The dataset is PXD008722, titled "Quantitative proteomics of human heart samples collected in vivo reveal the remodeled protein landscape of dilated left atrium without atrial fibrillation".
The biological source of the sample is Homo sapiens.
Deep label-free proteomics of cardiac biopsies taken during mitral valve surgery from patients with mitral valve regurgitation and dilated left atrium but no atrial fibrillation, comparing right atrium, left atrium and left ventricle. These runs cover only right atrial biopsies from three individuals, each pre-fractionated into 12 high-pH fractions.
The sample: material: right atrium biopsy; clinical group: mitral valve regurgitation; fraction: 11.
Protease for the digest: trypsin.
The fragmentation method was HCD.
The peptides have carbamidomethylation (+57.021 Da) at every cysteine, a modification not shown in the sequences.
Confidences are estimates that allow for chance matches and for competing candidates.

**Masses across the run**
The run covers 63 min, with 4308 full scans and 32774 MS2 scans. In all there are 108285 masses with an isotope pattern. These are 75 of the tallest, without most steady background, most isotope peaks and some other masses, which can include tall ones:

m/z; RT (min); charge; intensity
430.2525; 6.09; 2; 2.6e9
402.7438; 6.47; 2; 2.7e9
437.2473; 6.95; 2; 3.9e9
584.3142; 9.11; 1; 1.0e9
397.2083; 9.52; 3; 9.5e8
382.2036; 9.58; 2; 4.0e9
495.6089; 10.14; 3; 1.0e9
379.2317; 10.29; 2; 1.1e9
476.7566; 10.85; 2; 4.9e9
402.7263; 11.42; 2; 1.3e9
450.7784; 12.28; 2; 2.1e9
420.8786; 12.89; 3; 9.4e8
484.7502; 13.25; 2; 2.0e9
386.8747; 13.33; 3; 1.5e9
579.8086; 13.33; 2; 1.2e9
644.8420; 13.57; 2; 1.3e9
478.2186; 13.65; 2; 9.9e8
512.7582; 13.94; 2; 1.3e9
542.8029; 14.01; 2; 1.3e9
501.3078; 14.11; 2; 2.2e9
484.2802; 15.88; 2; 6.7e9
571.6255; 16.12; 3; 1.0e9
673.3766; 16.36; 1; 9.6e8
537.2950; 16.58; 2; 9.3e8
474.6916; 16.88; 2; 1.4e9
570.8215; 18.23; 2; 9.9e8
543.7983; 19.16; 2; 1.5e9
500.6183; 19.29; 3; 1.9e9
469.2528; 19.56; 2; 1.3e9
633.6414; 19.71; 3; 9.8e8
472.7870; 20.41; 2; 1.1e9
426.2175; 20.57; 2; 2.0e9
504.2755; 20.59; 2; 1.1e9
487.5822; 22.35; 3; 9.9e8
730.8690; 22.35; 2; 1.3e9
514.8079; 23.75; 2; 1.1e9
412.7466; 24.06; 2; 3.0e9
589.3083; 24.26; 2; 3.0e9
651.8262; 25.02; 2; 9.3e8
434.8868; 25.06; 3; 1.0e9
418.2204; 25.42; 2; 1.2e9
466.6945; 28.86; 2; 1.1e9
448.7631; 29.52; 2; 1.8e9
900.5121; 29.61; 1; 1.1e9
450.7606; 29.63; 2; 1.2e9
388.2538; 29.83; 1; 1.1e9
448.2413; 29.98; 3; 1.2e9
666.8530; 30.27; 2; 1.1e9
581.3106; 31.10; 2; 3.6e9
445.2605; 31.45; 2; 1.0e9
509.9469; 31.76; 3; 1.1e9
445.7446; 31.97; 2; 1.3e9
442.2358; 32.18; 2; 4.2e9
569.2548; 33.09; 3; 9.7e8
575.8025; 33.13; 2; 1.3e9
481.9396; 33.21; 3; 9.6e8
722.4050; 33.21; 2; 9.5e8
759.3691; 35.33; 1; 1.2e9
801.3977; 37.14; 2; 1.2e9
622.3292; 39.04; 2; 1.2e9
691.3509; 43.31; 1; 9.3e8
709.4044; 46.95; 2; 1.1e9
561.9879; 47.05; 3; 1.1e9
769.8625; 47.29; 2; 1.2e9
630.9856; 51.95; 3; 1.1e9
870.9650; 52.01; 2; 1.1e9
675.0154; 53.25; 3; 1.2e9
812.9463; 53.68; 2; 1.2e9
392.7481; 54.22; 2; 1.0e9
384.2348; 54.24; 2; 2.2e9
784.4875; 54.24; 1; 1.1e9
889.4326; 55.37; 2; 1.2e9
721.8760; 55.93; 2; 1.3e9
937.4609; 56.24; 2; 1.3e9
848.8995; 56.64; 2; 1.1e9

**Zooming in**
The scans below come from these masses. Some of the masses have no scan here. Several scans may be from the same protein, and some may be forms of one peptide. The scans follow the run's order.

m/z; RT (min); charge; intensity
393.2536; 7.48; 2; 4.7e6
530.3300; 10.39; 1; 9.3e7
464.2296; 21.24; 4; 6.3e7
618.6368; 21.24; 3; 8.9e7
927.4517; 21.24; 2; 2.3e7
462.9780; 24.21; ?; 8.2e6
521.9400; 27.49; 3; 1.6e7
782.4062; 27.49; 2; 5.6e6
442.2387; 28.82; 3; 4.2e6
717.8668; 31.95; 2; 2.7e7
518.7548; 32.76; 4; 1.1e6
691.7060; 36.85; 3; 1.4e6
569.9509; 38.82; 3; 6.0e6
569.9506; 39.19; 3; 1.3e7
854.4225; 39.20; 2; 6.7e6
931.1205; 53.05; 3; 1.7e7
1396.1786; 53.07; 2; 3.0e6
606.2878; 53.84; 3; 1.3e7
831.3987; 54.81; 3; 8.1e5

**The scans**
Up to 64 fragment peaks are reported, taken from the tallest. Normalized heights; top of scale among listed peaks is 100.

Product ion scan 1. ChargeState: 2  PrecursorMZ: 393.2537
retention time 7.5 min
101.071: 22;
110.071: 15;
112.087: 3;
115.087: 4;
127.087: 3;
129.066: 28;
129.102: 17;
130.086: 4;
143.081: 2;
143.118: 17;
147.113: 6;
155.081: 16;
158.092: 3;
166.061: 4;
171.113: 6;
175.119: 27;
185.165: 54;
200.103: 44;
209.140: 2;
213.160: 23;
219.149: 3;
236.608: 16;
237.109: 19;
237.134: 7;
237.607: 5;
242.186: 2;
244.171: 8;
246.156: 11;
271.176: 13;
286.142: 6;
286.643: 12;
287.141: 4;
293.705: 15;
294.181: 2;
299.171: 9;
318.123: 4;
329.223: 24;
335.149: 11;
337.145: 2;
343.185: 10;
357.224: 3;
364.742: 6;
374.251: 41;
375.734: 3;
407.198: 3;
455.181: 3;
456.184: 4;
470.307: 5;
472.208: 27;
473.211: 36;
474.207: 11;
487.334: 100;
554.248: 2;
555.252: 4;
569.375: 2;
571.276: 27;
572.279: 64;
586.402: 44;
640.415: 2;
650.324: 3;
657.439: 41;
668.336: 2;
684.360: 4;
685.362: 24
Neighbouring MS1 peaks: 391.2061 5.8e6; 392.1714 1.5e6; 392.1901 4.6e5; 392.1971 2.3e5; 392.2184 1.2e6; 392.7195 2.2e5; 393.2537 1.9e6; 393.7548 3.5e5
Peptide: GAAVIKAR
Est. probability: 99%
Assigned peaks:
ion	m/z
a2	101.071
immonium R-NH3	112.087
int AA-CO	115.087
b2	129.066
int AA	143.081
int AV-CO	143.118
y1-NH3	158.092
int AV	171.113
y1	175.119
int VI-CO	185.165
b3	200.103
int VI	213.160
int IK	242.186
y4²⁺	244.171
y2	246.156
a4	271.176
y5²⁺	293.705
b4	299.171
y6²⁺	329.223
y3-NH3	357.224
y7²⁺	364.742
y3	374.251
y4-NH3	470.307
y4	487.334
y5-NH3	569.375
y5	586.402
y6-NH3	640.415
y6	657.439

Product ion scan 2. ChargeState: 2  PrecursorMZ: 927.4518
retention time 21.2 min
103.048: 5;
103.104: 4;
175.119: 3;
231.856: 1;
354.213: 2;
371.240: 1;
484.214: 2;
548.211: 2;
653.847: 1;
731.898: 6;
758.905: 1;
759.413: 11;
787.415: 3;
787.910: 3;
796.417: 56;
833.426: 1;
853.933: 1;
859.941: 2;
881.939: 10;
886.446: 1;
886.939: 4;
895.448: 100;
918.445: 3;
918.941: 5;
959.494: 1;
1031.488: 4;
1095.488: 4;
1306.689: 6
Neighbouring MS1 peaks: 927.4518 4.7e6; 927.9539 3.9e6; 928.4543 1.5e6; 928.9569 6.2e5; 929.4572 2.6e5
Peptide: M[Oxidation]DERPIHAEPQYPVR
Est. probability: 99%
Assigned peaks:
ion	m/z
y1	175.119
y3-NH3	354.213
y3	371.240
b4-CH4SO	484.214
b4	548.211
y11²⁺	653.847
y12²⁺	731.898
y6	759.413
y13-H2O²⁺	787.415
y13-NH3²⁺	787.910
y13²⁺	796.417
y14²⁺	853.933
prec-CH4SO²⁺	895.448
prec-H2O²⁺	918.445
prec-NH3²⁺	918.941
y8	959.494
b9-CH4SO	1031.488
b9	1095.488
y11	1306.689

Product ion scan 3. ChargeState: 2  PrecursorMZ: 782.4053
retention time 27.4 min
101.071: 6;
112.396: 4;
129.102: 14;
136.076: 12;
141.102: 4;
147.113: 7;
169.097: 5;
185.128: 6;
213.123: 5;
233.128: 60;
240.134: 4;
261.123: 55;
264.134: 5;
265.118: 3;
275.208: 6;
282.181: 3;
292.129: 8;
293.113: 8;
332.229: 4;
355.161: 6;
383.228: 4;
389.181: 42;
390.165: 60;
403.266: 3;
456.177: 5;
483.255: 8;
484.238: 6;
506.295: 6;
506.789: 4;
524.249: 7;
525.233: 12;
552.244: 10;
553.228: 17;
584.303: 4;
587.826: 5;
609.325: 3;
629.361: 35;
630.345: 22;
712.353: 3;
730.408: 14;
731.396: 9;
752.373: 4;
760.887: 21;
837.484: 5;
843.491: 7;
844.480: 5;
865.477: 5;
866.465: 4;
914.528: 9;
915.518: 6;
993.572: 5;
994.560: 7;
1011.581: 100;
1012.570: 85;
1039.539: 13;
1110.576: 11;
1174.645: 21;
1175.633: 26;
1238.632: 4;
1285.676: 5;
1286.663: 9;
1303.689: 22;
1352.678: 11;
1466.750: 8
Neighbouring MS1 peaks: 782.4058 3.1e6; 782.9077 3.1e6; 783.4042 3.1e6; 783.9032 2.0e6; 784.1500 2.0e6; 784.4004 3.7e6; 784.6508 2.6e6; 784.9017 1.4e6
Peptide: PYQ[Deamidated]YPALTPEQKK
Est. probability: 99%
Assigned peaks:
ion	m/z
immonium Q	101.071
y1-H2O	129.102
immonium Y	136.076
int PA-CO	141.102
y1	147.113
int PA	169.097
int AL	185.128
a2	233.128
b2	261.123
int YQ[Deamidated]-CO	265.118
y2	275.208
int PAL	282.181
int YQ[Deamidated]	293.113
int PEQ	355.161
int PALT	383.228
b3	390.165
y3	403.266
int YQ[Deamidated]Y	456.177
int PEQK	483.255
y9²⁺	506.295
a4	525.233
b4	553.228
y10²⁺	587.826
int PALTPE	609.325
y5	629.361
y6	730.408
y7	843.491
y8	914.528
y9-H2O	993.572
y9-NH3	994.560
y9	1011.581
y10	1174.645
y11-H2O	1285.676
y11-NH3	1286.663
y11	1303.689
y12	1466.750

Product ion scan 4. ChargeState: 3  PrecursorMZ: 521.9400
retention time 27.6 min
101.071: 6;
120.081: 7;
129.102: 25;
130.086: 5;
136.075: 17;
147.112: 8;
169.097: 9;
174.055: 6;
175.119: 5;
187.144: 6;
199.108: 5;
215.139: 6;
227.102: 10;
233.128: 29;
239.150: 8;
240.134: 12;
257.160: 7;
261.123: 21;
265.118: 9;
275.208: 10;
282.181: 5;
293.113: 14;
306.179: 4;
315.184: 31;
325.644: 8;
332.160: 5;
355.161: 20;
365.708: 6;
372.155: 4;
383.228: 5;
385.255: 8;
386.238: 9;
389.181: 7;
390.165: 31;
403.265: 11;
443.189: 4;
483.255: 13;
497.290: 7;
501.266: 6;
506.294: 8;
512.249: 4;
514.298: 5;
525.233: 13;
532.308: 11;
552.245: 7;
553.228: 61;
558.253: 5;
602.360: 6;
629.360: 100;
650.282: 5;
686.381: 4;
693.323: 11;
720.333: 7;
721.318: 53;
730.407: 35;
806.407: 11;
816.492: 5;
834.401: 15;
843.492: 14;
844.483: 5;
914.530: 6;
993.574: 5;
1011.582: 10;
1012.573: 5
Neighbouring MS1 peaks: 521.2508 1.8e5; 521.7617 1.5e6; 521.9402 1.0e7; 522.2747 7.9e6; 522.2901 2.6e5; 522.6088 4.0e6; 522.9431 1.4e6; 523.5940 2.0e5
The same neutral mass as scan 3, in a different charge state and at about the same time. Recurring here: scan 3's y2, y3, y5, y6, y7, y8, y9 and y9²⁺.
Peptide: PYQ[Deamidated]YPALTPEQKK
Est. probability: 98%
Assigned peaks:
ion	m/z
immonium Q	101.071
y1-H2O	129.102
y1-NH3	130.086
immonium Y	136.075
y1	147.112
int PA	169.097
int LT-CO	187.144
int TP	199.108
int LT	215.139
int PE	227.102
a2	233.128
int QK	257.160
b2	261.123
int YQ[Deamidated]-CO	265.118
y2	275.208
int PAL	282.181
int YQ[Deamidated]	293.113
y5-H2O²⁺	306.179
y5²⁺	315.184
int YPA	332.160
int PEQ	355.161
y6²⁺	365.708
b3-H2O	372.155
int PALT	383.228
y3-H2O	385.255
y3-NH3	386.238
b3	390.165
y3	403.265
int PEQK	483.255
y9-H2O²⁺	497.290
y9²⁺	506.294
y4-H2O	514.298
a4	525.233
y4	532.308
b4	553.228
y5	629.360
b5	650.282
a6	693.323
b6	721.318
y6	730.407
a7	806.407
b7	834.401
y7	843.492
y8	914.530
y9-H2O	993.574
y9	1011.582

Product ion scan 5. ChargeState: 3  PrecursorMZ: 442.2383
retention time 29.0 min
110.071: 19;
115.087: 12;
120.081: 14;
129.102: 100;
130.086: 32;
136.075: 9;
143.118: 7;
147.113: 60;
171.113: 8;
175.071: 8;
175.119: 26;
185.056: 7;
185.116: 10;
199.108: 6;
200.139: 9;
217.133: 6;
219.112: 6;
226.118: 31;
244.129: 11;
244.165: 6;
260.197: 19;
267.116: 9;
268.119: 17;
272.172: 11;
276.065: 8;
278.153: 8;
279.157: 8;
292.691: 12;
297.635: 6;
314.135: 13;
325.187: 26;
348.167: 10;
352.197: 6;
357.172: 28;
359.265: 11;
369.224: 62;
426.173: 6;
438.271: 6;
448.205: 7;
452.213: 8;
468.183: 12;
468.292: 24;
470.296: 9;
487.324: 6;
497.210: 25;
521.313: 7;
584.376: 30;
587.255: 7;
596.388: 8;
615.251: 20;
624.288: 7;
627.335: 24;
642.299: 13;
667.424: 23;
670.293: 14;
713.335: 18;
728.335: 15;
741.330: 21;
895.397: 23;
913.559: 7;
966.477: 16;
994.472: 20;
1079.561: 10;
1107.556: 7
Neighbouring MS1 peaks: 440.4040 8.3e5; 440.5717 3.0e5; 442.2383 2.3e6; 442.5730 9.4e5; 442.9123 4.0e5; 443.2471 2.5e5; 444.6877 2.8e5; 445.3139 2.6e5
Peptide: AD[Dehydrated]DGRPFPQVIK
Est. probability: 45%
Alternative assignments: ADD[Dehydrated]GRPFPQVIK, 45%
Assigned peaks, taking the likeliest candidate:
ion	m/z
immonium F	120.081
y1-H2O	129.102
y1-NH3	130.086
y1	147.113
y4²⁺	244.165
y2	260.197
y5²⁺	292.691
b6²⁺	297.635
int PQV	325.187
y3	359.265
int D[Dehydrated]DGR	426.173
int PQVI	438.271
y4-NH3	470.296
y4	487.324
b5	497.210
y9²⁺	521.313
y5	584.376
y11²⁺	627.335
a7	713.335
b7	741.330

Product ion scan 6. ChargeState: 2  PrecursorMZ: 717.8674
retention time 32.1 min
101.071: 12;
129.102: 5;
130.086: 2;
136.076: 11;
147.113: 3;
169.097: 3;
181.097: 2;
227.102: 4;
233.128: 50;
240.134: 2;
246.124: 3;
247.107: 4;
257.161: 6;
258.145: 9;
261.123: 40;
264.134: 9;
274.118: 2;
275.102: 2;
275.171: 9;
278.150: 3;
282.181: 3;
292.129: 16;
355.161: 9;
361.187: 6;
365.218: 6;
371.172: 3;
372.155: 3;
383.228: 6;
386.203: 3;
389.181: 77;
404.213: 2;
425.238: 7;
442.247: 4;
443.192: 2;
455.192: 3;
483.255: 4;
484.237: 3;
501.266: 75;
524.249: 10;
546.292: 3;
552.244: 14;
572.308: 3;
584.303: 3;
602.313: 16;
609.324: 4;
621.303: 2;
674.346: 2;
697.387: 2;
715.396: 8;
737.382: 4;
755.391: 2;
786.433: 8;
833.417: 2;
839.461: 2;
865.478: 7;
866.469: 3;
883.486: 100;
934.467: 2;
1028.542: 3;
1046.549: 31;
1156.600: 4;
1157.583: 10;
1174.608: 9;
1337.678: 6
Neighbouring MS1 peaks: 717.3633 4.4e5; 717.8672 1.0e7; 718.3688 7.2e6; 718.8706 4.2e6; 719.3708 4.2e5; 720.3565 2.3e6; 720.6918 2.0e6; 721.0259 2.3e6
Compared with scan 3, the neutral mass is about 129.08 Da lighter. The peaks in common include that scan's b2 and y1. Moved by the same mass: scan 3's y11 to 1174.608 (y10 here), y12 to 1337.678 (y11 here).
Peptide: PYQYPALTPEQK
Est. probability: 99%
Assigned peaks:
ion	m/z
immonium Q	101.071
y1-H2O	129.102
y1-NH3	130.086
immonium Y	136.076
y1	147.113
int PA	169.097
int PE	227.102
a2	233.128
y2-H2O	257.161
y2-NH3	258.145
b2	261.123
int YQ-CO	264.134
y2	275.171
int PAL	282.181
int YQ	292.129
int PEQ	355.161
a3	361.187
b3-H2O	371.172
b3-NH3	372.155
int PALT	383.228
y3-H2O	386.203
b3	389.181
y3	404.213
y8²⁺	442.247
int YQY	455.192
y4-H2O	483.255
y4-NH3	484.237
y4	501.266
a4	524.249
b4	552.244
y5-H2O	584.303
y5	602.313
int PALTPE	609.324
y6-H2O	697.387
y6	715.396
y7	786.433
b7	833.417
y8-H2O	865.478
y8	883.486
b8	934.467
y9-H2O	1028.542
y9	1046.549
y10-H2O	1156.600
y10-NH3	1157.583
y10	1174.608
y11	1337.678

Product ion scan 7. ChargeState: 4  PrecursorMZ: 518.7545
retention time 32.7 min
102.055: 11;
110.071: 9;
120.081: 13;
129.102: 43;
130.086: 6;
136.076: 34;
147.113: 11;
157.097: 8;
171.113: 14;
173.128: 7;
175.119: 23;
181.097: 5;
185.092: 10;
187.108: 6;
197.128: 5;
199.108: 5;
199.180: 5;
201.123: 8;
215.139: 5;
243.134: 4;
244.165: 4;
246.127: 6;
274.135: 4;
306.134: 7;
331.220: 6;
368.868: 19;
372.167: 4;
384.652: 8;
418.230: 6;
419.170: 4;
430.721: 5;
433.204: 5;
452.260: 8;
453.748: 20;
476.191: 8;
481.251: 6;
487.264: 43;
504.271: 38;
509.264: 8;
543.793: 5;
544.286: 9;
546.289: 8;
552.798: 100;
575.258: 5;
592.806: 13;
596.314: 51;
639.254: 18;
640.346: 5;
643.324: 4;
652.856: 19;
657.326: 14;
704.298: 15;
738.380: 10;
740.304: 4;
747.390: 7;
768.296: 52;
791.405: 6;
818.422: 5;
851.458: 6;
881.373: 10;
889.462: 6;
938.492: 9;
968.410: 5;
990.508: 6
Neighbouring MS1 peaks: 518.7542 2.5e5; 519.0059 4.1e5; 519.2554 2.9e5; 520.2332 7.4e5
Peptide: M[Oxidation]RN[Deamidated]GYELSPTAAANFTRR
Est. probability: 99%
Assigned peaks:
ion	m/z
immonium E	102.055
immonium F	120.081
immonium Y	136.076
int SP-CO	157.097
int PT-CO	171.113
int LS-CO	173.128
y1	175.119
int PT-H2O	181.097
int SP	185.092
int PT	199.108
int LS	201.123
int EL-CO	215.139
int EL	243.134
y2	331.220
y10³⁺	368.868
b6²⁺	384.652
y7²⁺	418.230
b3	419.170
y8²⁺	453.748
b4	476.191
y9²⁺	504.271
y10-H2O²⁺	543.793
y10-NH3²⁺	544.286
y10²⁺	552.798
b5-CH4SO	575.258
y11²⁺	596.314
b5	639.254
y12²⁺	652.856
b6-CH4SO	704.298
a6	740.304
y6-NH3	747.390
b6	768.296
y7-NH3	818.422
b7	881.373
y8-NH3	889.462
b8	968.410
y9-NH3	990.508

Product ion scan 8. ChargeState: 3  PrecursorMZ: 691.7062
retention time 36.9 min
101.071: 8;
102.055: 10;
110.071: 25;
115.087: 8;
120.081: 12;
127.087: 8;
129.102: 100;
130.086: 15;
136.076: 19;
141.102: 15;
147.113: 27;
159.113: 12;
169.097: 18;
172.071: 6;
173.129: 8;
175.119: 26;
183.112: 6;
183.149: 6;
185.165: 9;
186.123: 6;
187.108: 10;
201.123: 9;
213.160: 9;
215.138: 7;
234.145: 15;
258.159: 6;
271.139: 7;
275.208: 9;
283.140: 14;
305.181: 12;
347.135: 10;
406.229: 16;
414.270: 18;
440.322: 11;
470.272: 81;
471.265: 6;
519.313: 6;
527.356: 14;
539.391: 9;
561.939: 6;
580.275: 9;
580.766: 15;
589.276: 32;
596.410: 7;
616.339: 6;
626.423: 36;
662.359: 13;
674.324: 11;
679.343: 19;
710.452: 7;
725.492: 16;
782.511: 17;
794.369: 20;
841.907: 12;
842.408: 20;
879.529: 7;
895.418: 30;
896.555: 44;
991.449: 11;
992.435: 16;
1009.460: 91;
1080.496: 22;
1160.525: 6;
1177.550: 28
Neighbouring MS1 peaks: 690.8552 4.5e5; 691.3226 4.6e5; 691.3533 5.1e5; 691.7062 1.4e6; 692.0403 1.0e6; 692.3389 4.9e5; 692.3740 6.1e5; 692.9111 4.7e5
Peptide: SVKVIVVGNPANTN[Deamidated]CLTASK
Est. probability: 99%
Assigned peaks:
ion	m/z
y1-H2O	129.102
y1-NH3	130.086
y1	147.113
a2	159.113
b2-H2O	169.097
int GN	172.071
int VI-CO	185.165
b2	187.108
int VI	213.160
int LT	215.138
y2	234.145
int VGN	271.139
int NPA	283.140
y3	305.181
y4	406.229
b4	414.270
int VKVI	440.322
y5	519.313
b5	527.356
y11-H2O²⁺	580.275
y11-NH3²⁺	580.766
y11²⁺	589.276
b6	626.423
y6	679.343
b7	725.492
b8	782.511
y7	794.369
b9-NH3	879.529
y8	895.418
b9	896.555
y9-H2O	991.449
y9-NH3	992.435
y9	1009.460
y10	1080.496
y11-NH3	1160.525
y11	1177.550

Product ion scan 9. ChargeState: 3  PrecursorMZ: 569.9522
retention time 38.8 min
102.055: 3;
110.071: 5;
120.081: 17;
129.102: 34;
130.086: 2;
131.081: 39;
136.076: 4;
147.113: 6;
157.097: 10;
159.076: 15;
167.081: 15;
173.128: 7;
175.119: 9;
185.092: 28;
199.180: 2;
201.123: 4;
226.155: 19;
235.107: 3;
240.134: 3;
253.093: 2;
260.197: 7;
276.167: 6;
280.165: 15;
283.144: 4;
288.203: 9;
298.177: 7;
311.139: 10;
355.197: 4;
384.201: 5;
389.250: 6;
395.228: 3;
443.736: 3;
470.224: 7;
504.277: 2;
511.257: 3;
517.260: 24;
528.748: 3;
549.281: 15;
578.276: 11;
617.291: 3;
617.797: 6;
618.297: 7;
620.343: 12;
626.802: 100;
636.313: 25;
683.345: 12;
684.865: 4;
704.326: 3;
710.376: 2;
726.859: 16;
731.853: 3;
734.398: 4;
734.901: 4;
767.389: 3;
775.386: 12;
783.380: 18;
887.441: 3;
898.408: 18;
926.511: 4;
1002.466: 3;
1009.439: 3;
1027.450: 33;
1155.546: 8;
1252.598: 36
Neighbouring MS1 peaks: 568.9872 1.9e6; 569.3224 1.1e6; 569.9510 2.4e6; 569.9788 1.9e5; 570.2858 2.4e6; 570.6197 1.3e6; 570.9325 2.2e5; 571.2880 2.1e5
Peptide: SAPSIPKEN[Deamidated]FSCLTR
Est. probability: 99%
Assigned peaks:
ion	m/z
immonium E	102.055
immonium F	120.081
a2	131.081
int PS-CO	157.097
b2	159.076
int PS-H2O	167.081
int SI-CO	173.128
y1	175.119
int PS	185.092
int SI	201.123
int PK	226.155
int FS	235.107
y2	276.167
int PSI-H2O	280.165
int PSI	298.177
int PKE	355.197
y3	389.250
int PSIP	395.228
int PKEN[Deamidated]	470.224
y13³⁺	517.260
y4	549.281
y9²⁺	578.276
int PKEN[Deamidated]F	617.291
y10-H2O²⁺	617.797
y5-H2O	618.297
y10²⁺	626.802
y5	636.313
y11²⁺	683.345
int PKEN[Deamidated]FS	704.326
y12²⁺	726.859
y13²⁺	775.386
y6	783.380
y7	898.408
y8-H2O	1009.439
y8	1027.450
y9	1155.546
y10	1252.598

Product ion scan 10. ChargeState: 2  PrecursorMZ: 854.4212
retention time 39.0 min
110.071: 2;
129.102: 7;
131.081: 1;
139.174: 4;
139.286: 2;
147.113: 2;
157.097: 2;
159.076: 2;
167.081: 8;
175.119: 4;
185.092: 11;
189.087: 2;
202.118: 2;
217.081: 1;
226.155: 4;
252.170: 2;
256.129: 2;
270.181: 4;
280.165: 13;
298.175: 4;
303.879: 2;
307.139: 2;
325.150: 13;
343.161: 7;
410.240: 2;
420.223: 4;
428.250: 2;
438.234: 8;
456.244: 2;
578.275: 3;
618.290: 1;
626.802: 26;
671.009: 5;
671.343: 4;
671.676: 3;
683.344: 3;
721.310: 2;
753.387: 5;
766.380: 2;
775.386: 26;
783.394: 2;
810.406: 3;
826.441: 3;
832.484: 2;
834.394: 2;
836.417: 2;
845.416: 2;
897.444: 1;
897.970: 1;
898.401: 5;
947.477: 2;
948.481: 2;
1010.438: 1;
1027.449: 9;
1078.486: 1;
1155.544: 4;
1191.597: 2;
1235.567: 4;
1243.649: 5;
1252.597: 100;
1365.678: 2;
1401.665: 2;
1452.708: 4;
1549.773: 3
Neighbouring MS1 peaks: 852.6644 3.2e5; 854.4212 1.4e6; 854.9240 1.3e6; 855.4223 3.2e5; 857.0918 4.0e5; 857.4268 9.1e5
Same neutral mass as scan 9, in a different charge state and at about the same time. Shared peaks include that scan's y7, y8, y9, y9²⁺, y10, y10²⁺, y11²⁺ and y13²⁺.
Peptide: SAPSIPKEN[Deamidated]FSCLTR
Est. probability: 95%
Assigned peaks:
ion	m/z
a2	131.081
int PS-CO	157.097
b2	159.076
int PS-H2O	167.081
y1	175.119
int PS	185.092
int PK	226.155
b3	256.129
int PSI-H2O	280.165
int PSI	298.175
b4-H2O	325.150
b4	343.161
a5	428.250
b5-H2O	438.234
b5	456.244
y9²⁺	578.275
y10-NH3²⁺	618.290
y10²⁺	626.802
y11²⁺	683.344
y13-H2O²⁺	766.380
y13²⁺	775.386
prec-H2O²⁺	845.416
y7	898.401
y8	1027.449
y9	1155.544
y10-NH3	1235.567
y10	1252.597
y11	1365.678
y12	1452.708
y13	1549.773

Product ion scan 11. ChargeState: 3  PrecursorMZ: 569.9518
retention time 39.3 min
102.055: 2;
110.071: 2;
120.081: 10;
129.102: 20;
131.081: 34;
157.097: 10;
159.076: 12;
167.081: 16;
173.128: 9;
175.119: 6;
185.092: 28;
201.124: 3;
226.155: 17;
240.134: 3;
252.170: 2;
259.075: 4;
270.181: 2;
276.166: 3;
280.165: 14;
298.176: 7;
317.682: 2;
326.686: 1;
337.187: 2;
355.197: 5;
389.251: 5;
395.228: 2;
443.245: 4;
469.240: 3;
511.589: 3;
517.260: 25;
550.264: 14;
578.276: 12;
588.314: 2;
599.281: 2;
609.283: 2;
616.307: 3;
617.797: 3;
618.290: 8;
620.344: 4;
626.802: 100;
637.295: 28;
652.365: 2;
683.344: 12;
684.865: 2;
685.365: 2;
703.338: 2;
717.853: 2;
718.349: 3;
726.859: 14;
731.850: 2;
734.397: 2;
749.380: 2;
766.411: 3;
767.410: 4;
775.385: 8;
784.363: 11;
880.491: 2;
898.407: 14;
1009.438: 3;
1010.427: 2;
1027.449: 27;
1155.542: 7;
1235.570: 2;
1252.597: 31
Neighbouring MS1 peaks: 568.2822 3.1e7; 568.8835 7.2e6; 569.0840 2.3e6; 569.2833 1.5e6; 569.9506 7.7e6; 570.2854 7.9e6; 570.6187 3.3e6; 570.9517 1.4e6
Peptide: SAPSIPKEN[Deamidated]FSCLTR
Est. probability: 45%
Assigned peaks:
ion	m/z
immonium E	102.055
immonium F	120.081
a2	131.081
int PS-CO	157.097
b2	159.076
int PS-H2O	167.081
int SI-CO	173.128
y1	175.119
int PS	185.092
int SI	201.124
int PK	226.155
y2	276.166
int PSI-H2O	280.165
int PSI	298.176
int PKE-H2O	337.187
int PKE	355.197
y3	389.251
int PSIP	395.228
y13³⁺	517.260
y9²⁺	578.276
y10-H2O²⁺	617.797
y10-NH3²⁺	618.290
y10²⁺	626.802
int PSIPKE	652.365
y11²⁺	683.344
y12-H2O²⁺	717.853
y12-NH3²⁺	718.349
y12²⁺	726.859
y13²⁺	775.385
y7	898.407
y8-H2O	1009.438
y8-NH3	1010.427
y8	1027.449
y9	1155.542
y10-NH3	1235.570
y10	1252.597

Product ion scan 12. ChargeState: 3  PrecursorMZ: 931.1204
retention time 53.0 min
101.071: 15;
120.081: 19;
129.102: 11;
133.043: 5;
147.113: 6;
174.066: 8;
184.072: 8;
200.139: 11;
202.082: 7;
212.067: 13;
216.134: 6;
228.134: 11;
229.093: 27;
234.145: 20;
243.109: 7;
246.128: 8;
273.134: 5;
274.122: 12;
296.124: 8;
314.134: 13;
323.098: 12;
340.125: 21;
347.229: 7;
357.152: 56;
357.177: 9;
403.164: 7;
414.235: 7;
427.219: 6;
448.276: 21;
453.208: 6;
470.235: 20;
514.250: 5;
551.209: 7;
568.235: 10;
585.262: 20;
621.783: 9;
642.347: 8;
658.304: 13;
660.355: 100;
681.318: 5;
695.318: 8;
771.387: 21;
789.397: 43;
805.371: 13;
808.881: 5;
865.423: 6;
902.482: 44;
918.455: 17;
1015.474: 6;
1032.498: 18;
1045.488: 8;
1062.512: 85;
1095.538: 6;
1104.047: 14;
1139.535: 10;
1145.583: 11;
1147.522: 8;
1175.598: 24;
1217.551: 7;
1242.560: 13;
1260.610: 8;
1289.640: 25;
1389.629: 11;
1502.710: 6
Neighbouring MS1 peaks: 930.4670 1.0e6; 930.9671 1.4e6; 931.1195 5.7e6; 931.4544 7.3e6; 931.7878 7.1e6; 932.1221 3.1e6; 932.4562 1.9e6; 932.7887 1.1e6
Peptide: NNQLDPTSKEDFLNICIEPDTISK
Est. probability: 99%
Assigned peaks:
ion	m/z
immonium Q	101.071
immonium F	120.081
y1-H2O	129.102
immonium C(cam)	133.043
y1	147.113
int LN-CO	200.139
b2-NH3	212.067
y2-H2O	216.134
int LN	228.134
b2	229.093
y2	234.145
int NQ	243.109
int IC-CO	246.128
int IC	274.122
int DPT-H2O	296.124
int DPT	314.134
b3-NH3	340.125
y3	347.229
b3	357.152
int QLD	357.177
int CIE	403.164
int PTSK	414.235
int LDPT	427.219
y4	448.276
b4-NH3	453.208
b4	470.235
int PDTIS	514.250
b5-NH3	568.235
b5	585.262
b11²⁺	621.783
y6-H2O	642.347
int PTSKED	658.304
y6	660.355
b12²⁺	695.318
y7-H2O	771.387
y7	789.397
b14²⁺	808.881
b15²⁺	865.423
y8	902.482
y9-NH3	1045.488
y9	1062.512
y19-NH3²⁺	1095.538
y19²⁺	1104.047
y10	1175.598
b11	1242.560
y11	1289.640
b12	1389.629
b13	1502.710

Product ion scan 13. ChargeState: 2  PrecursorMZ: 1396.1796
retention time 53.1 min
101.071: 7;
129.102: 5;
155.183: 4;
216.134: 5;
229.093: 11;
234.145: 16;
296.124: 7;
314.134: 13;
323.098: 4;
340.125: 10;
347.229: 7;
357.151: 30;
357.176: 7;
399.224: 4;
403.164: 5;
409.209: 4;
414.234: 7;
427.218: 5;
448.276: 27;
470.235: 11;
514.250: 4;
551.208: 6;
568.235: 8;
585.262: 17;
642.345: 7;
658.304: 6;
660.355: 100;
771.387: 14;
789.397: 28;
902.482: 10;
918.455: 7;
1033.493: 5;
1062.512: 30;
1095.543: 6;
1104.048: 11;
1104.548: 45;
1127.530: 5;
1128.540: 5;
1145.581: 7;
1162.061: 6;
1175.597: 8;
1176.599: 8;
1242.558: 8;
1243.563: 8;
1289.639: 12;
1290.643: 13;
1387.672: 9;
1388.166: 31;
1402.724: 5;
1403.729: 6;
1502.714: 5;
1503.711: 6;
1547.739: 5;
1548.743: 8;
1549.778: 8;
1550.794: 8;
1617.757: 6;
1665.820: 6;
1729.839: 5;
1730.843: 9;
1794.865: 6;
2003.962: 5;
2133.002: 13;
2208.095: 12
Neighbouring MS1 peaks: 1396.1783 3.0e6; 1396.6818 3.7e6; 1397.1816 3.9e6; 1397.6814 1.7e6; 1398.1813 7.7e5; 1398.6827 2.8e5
The same neutral mass as scan 12, at another charge and at about the same time. Shared peaks include scan 12's y4, y6, y7, y8, y9, y10, y11 and y19²⁺.
Peptide: NNQLDPTSKEDFLNICIEPDTISK
Est. probability: 99%
Assigned peaks:
ion	m/z
immonium Q	101.071
y1-H2O	129.102
y2-H2O	216.134
b2	229.093
y2	234.145
int DPT-H2O	296.124
int DPT	314.134
b3-NH3	340.125
y3	347.229
b3	357.151
int QLD	357.176
int CIE	403.164
int PTSK	414.234
int LDPT	427.218
y4	448.276
b4	470.235
int PDTIS	514.250
b5-NH3	568.235
b5	585.262
y6-H2O	642.345
int PTSKED	658.304
y6	660.355
y7-H2O	771.387
y7	789.397
y8	902.482
y9	1062.512
y19-NH3²⁺	1095.543
y19²⁺	1104.048
b10	1127.530
b10 13C	1128.540
y10	1175.597
y10 13C	1176.599
b11	1242.558
b11 13C	1243.563
y11	1289.639
y11 13C	1290.643
prec-NH3²⁺	1387.672
y12	1402.724
y12 13C	1403.729
b13	1502.714
b13 13C	1503.711
y13	1549.778
y13 13C	1550.794
b15	1729.839
b15 13C	1730.843

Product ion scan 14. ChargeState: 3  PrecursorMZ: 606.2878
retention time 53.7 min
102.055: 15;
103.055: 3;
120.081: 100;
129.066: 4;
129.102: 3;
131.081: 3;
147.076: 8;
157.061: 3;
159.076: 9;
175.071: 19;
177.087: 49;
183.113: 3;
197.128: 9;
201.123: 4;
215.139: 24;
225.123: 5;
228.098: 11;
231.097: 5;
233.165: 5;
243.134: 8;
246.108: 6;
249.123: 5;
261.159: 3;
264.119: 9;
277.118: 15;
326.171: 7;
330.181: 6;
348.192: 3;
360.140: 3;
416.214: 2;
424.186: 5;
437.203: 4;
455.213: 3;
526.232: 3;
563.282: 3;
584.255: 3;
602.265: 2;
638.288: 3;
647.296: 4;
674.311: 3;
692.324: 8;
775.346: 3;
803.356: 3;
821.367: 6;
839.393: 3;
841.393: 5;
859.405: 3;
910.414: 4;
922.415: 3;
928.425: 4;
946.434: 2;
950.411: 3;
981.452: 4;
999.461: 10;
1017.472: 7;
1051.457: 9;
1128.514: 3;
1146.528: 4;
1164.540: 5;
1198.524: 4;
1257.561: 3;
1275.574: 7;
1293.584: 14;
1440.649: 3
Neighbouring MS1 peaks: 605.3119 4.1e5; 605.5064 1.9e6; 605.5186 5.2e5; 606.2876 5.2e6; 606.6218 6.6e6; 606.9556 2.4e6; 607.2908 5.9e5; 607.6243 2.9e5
Peptide: ELTEEKESAFEFLSSA
Est. probability: 99%
Assigned peaks:
ion	m/z
a1	102.055
immonium F	120.081
int SS-CO	147.076
int SS-H2O	157.061
y2-H2O	159.076
int SS	175.071
y2	177.087
int LS-H2O	183.113
int LS	201.123
a2	215.139
b2-H2O	225.123
int TE	231.097
int FL-CO	233.165
b2	243.134
y3-H2O	246.108
int FE-CO	249.123
int FL	261.159
y3	264.119
int FE	277.118
b3-H2O	326.171
int FLS-H2O	330.181
int FLS	348.192
int TEE	360.140
int KESA	416.214
int FEF	424.186
b4-H2O	455.213
b5-H2O	584.255
b5	602.265
b11-H2O²⁺	638.288
b11²⁺	647.296
b7-H2O	841.393
b7	859.405
b8-H2O	928.425
b8	946.434
b9-H2O	999.461
b9	1017.472
b10-H2O	1146.528
b10	1164.540
b11-H2O	1275.574
b11	1293.584
b12	1440.649

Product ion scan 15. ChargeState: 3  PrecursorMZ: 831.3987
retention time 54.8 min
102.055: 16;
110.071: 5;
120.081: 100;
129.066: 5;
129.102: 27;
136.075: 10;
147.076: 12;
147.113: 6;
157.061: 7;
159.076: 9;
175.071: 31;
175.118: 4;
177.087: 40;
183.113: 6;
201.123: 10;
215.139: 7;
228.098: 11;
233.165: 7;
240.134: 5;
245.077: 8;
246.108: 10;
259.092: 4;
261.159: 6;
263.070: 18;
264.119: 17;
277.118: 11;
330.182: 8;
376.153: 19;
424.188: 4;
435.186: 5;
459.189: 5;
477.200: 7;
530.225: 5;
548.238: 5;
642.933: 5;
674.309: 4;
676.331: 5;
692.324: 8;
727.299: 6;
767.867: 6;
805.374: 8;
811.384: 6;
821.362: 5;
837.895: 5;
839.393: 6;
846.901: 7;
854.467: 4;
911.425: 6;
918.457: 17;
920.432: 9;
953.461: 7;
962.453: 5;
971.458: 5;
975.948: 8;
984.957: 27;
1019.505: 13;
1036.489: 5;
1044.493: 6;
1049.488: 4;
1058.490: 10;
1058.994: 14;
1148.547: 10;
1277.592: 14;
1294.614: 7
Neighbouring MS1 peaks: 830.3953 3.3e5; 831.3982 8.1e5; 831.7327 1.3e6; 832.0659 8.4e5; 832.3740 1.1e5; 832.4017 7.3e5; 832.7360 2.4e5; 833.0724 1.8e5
Against scan 14, this peptide measures about 675.33 Da heavier. Recurring here: that scan's y2 and y3. Shifted by that mass, divided by the ion's charge: that scan's b2 to 918.457 (b8 here), b5 to 1277.592 (b11 here), b11²⁺ to 984.957 (b17²⁺ here).
Peptide: M[Oxidation]DLTAKELTEEKESAFEFLSSA
Est. probability: 99%
Assigned peaks:
ion	m/z
immonium E	102.055
immonium F	120.081
int SS-CO	147.076
int SS-H2O	157.061
y2-H2O	159.076
int SS	175.071
y2	177.087
int LS-H2O	183.113
int LS	201.123
int LT	215.139
int FL-CO	233.165
y3-H2O	246.108
int EE	259.092
int FL	261.159
b2	263.070
y3	264.119
int FE	277.118
b3	376.153
int FEF	424.188
int ESAF	435.186
b4-H2O	459.189
b4	477.200
b5-H2O	530.225
b5	548.238
b6	676.331
b13²⁺	767.867
b7	805.374
b14²⁺	811.384
b15-H2O²⁺	837.895
b15²⁺	846.901
b16-H2O²⁺	911.425
b8	918.457
b16²⁺	920.432
b17-H2O²⁺	975.948
b17²⁺	984.957
b9	1019.505
b18-H2O²⁺	1049.488
b18²⁺	1058.490
b18²⁺ 13C	1058.994
b10	1148.547
b11	1277.592

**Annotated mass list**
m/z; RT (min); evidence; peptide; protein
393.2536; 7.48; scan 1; GAAVIKAR; MDH1
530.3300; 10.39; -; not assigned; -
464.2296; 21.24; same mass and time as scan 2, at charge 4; M[Oxidation]DERPIHAEPQYPVR; CDH2
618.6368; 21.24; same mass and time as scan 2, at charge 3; M[Oxidation]DERPIHAEPQYPVR; CDH2
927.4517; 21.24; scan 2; M[Oxidation]DERPIHAEPQYPVR; CDH2
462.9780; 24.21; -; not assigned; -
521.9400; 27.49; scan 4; PYQ[Deamidated]YPALTPEQKK; ALDOA
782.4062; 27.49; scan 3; PYQ[Deamidated]YPALTPEQKK; ALDOA
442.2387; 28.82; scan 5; AD[Dehydrated]DGRPFPQVIK (site uncertain); ALDOA
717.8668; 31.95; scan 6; PYQYPALTPEQK; ALDOA
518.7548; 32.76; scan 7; M[Oxidation]RN[Deamidated]GYELSPTAAANFTRR; PSMB2
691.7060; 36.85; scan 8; SVKVIVVGNPANTN[Deamidated]CLTASK; MDH1
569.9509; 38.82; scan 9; SAPSIPKEN[Deamidated]FSCLTR; MDH1
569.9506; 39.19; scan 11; SAPSIPKEN[Deamidated]FSCLTR (only a guess); MDH1, if the peptide is right
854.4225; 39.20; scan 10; SAPSIPKEN[Deamidated]FSCLTR; MDH1
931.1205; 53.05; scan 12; NNQLDPTSKEDFLNICIEPDTISK; AGK
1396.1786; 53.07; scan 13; NNQLDPTSKEDFLNICIEPDTISK; AGK
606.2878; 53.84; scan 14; ELTEEKESAFEFLSSA; MDH1
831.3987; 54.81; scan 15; M[Oxidation]DLTAKELTEEKESAFEFLSSA; MDH1

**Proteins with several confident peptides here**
- Scans 1, 8, 9, 10, 14 and 15: 5 peptides of Malate dehydrogenase, cytoplasmic (MDH1, P40925). These scans cover residues 123-157, 231-238 and 313-334 of its 334 residues. Scan 11 may belong here too.
- Scans 3, 4, 5 and 6: 3 peptides of Fructose-bisphosphate aldolase A (ALDOA, P04075). These scans cover residues 2-14 and 88-99 of its 364 residues.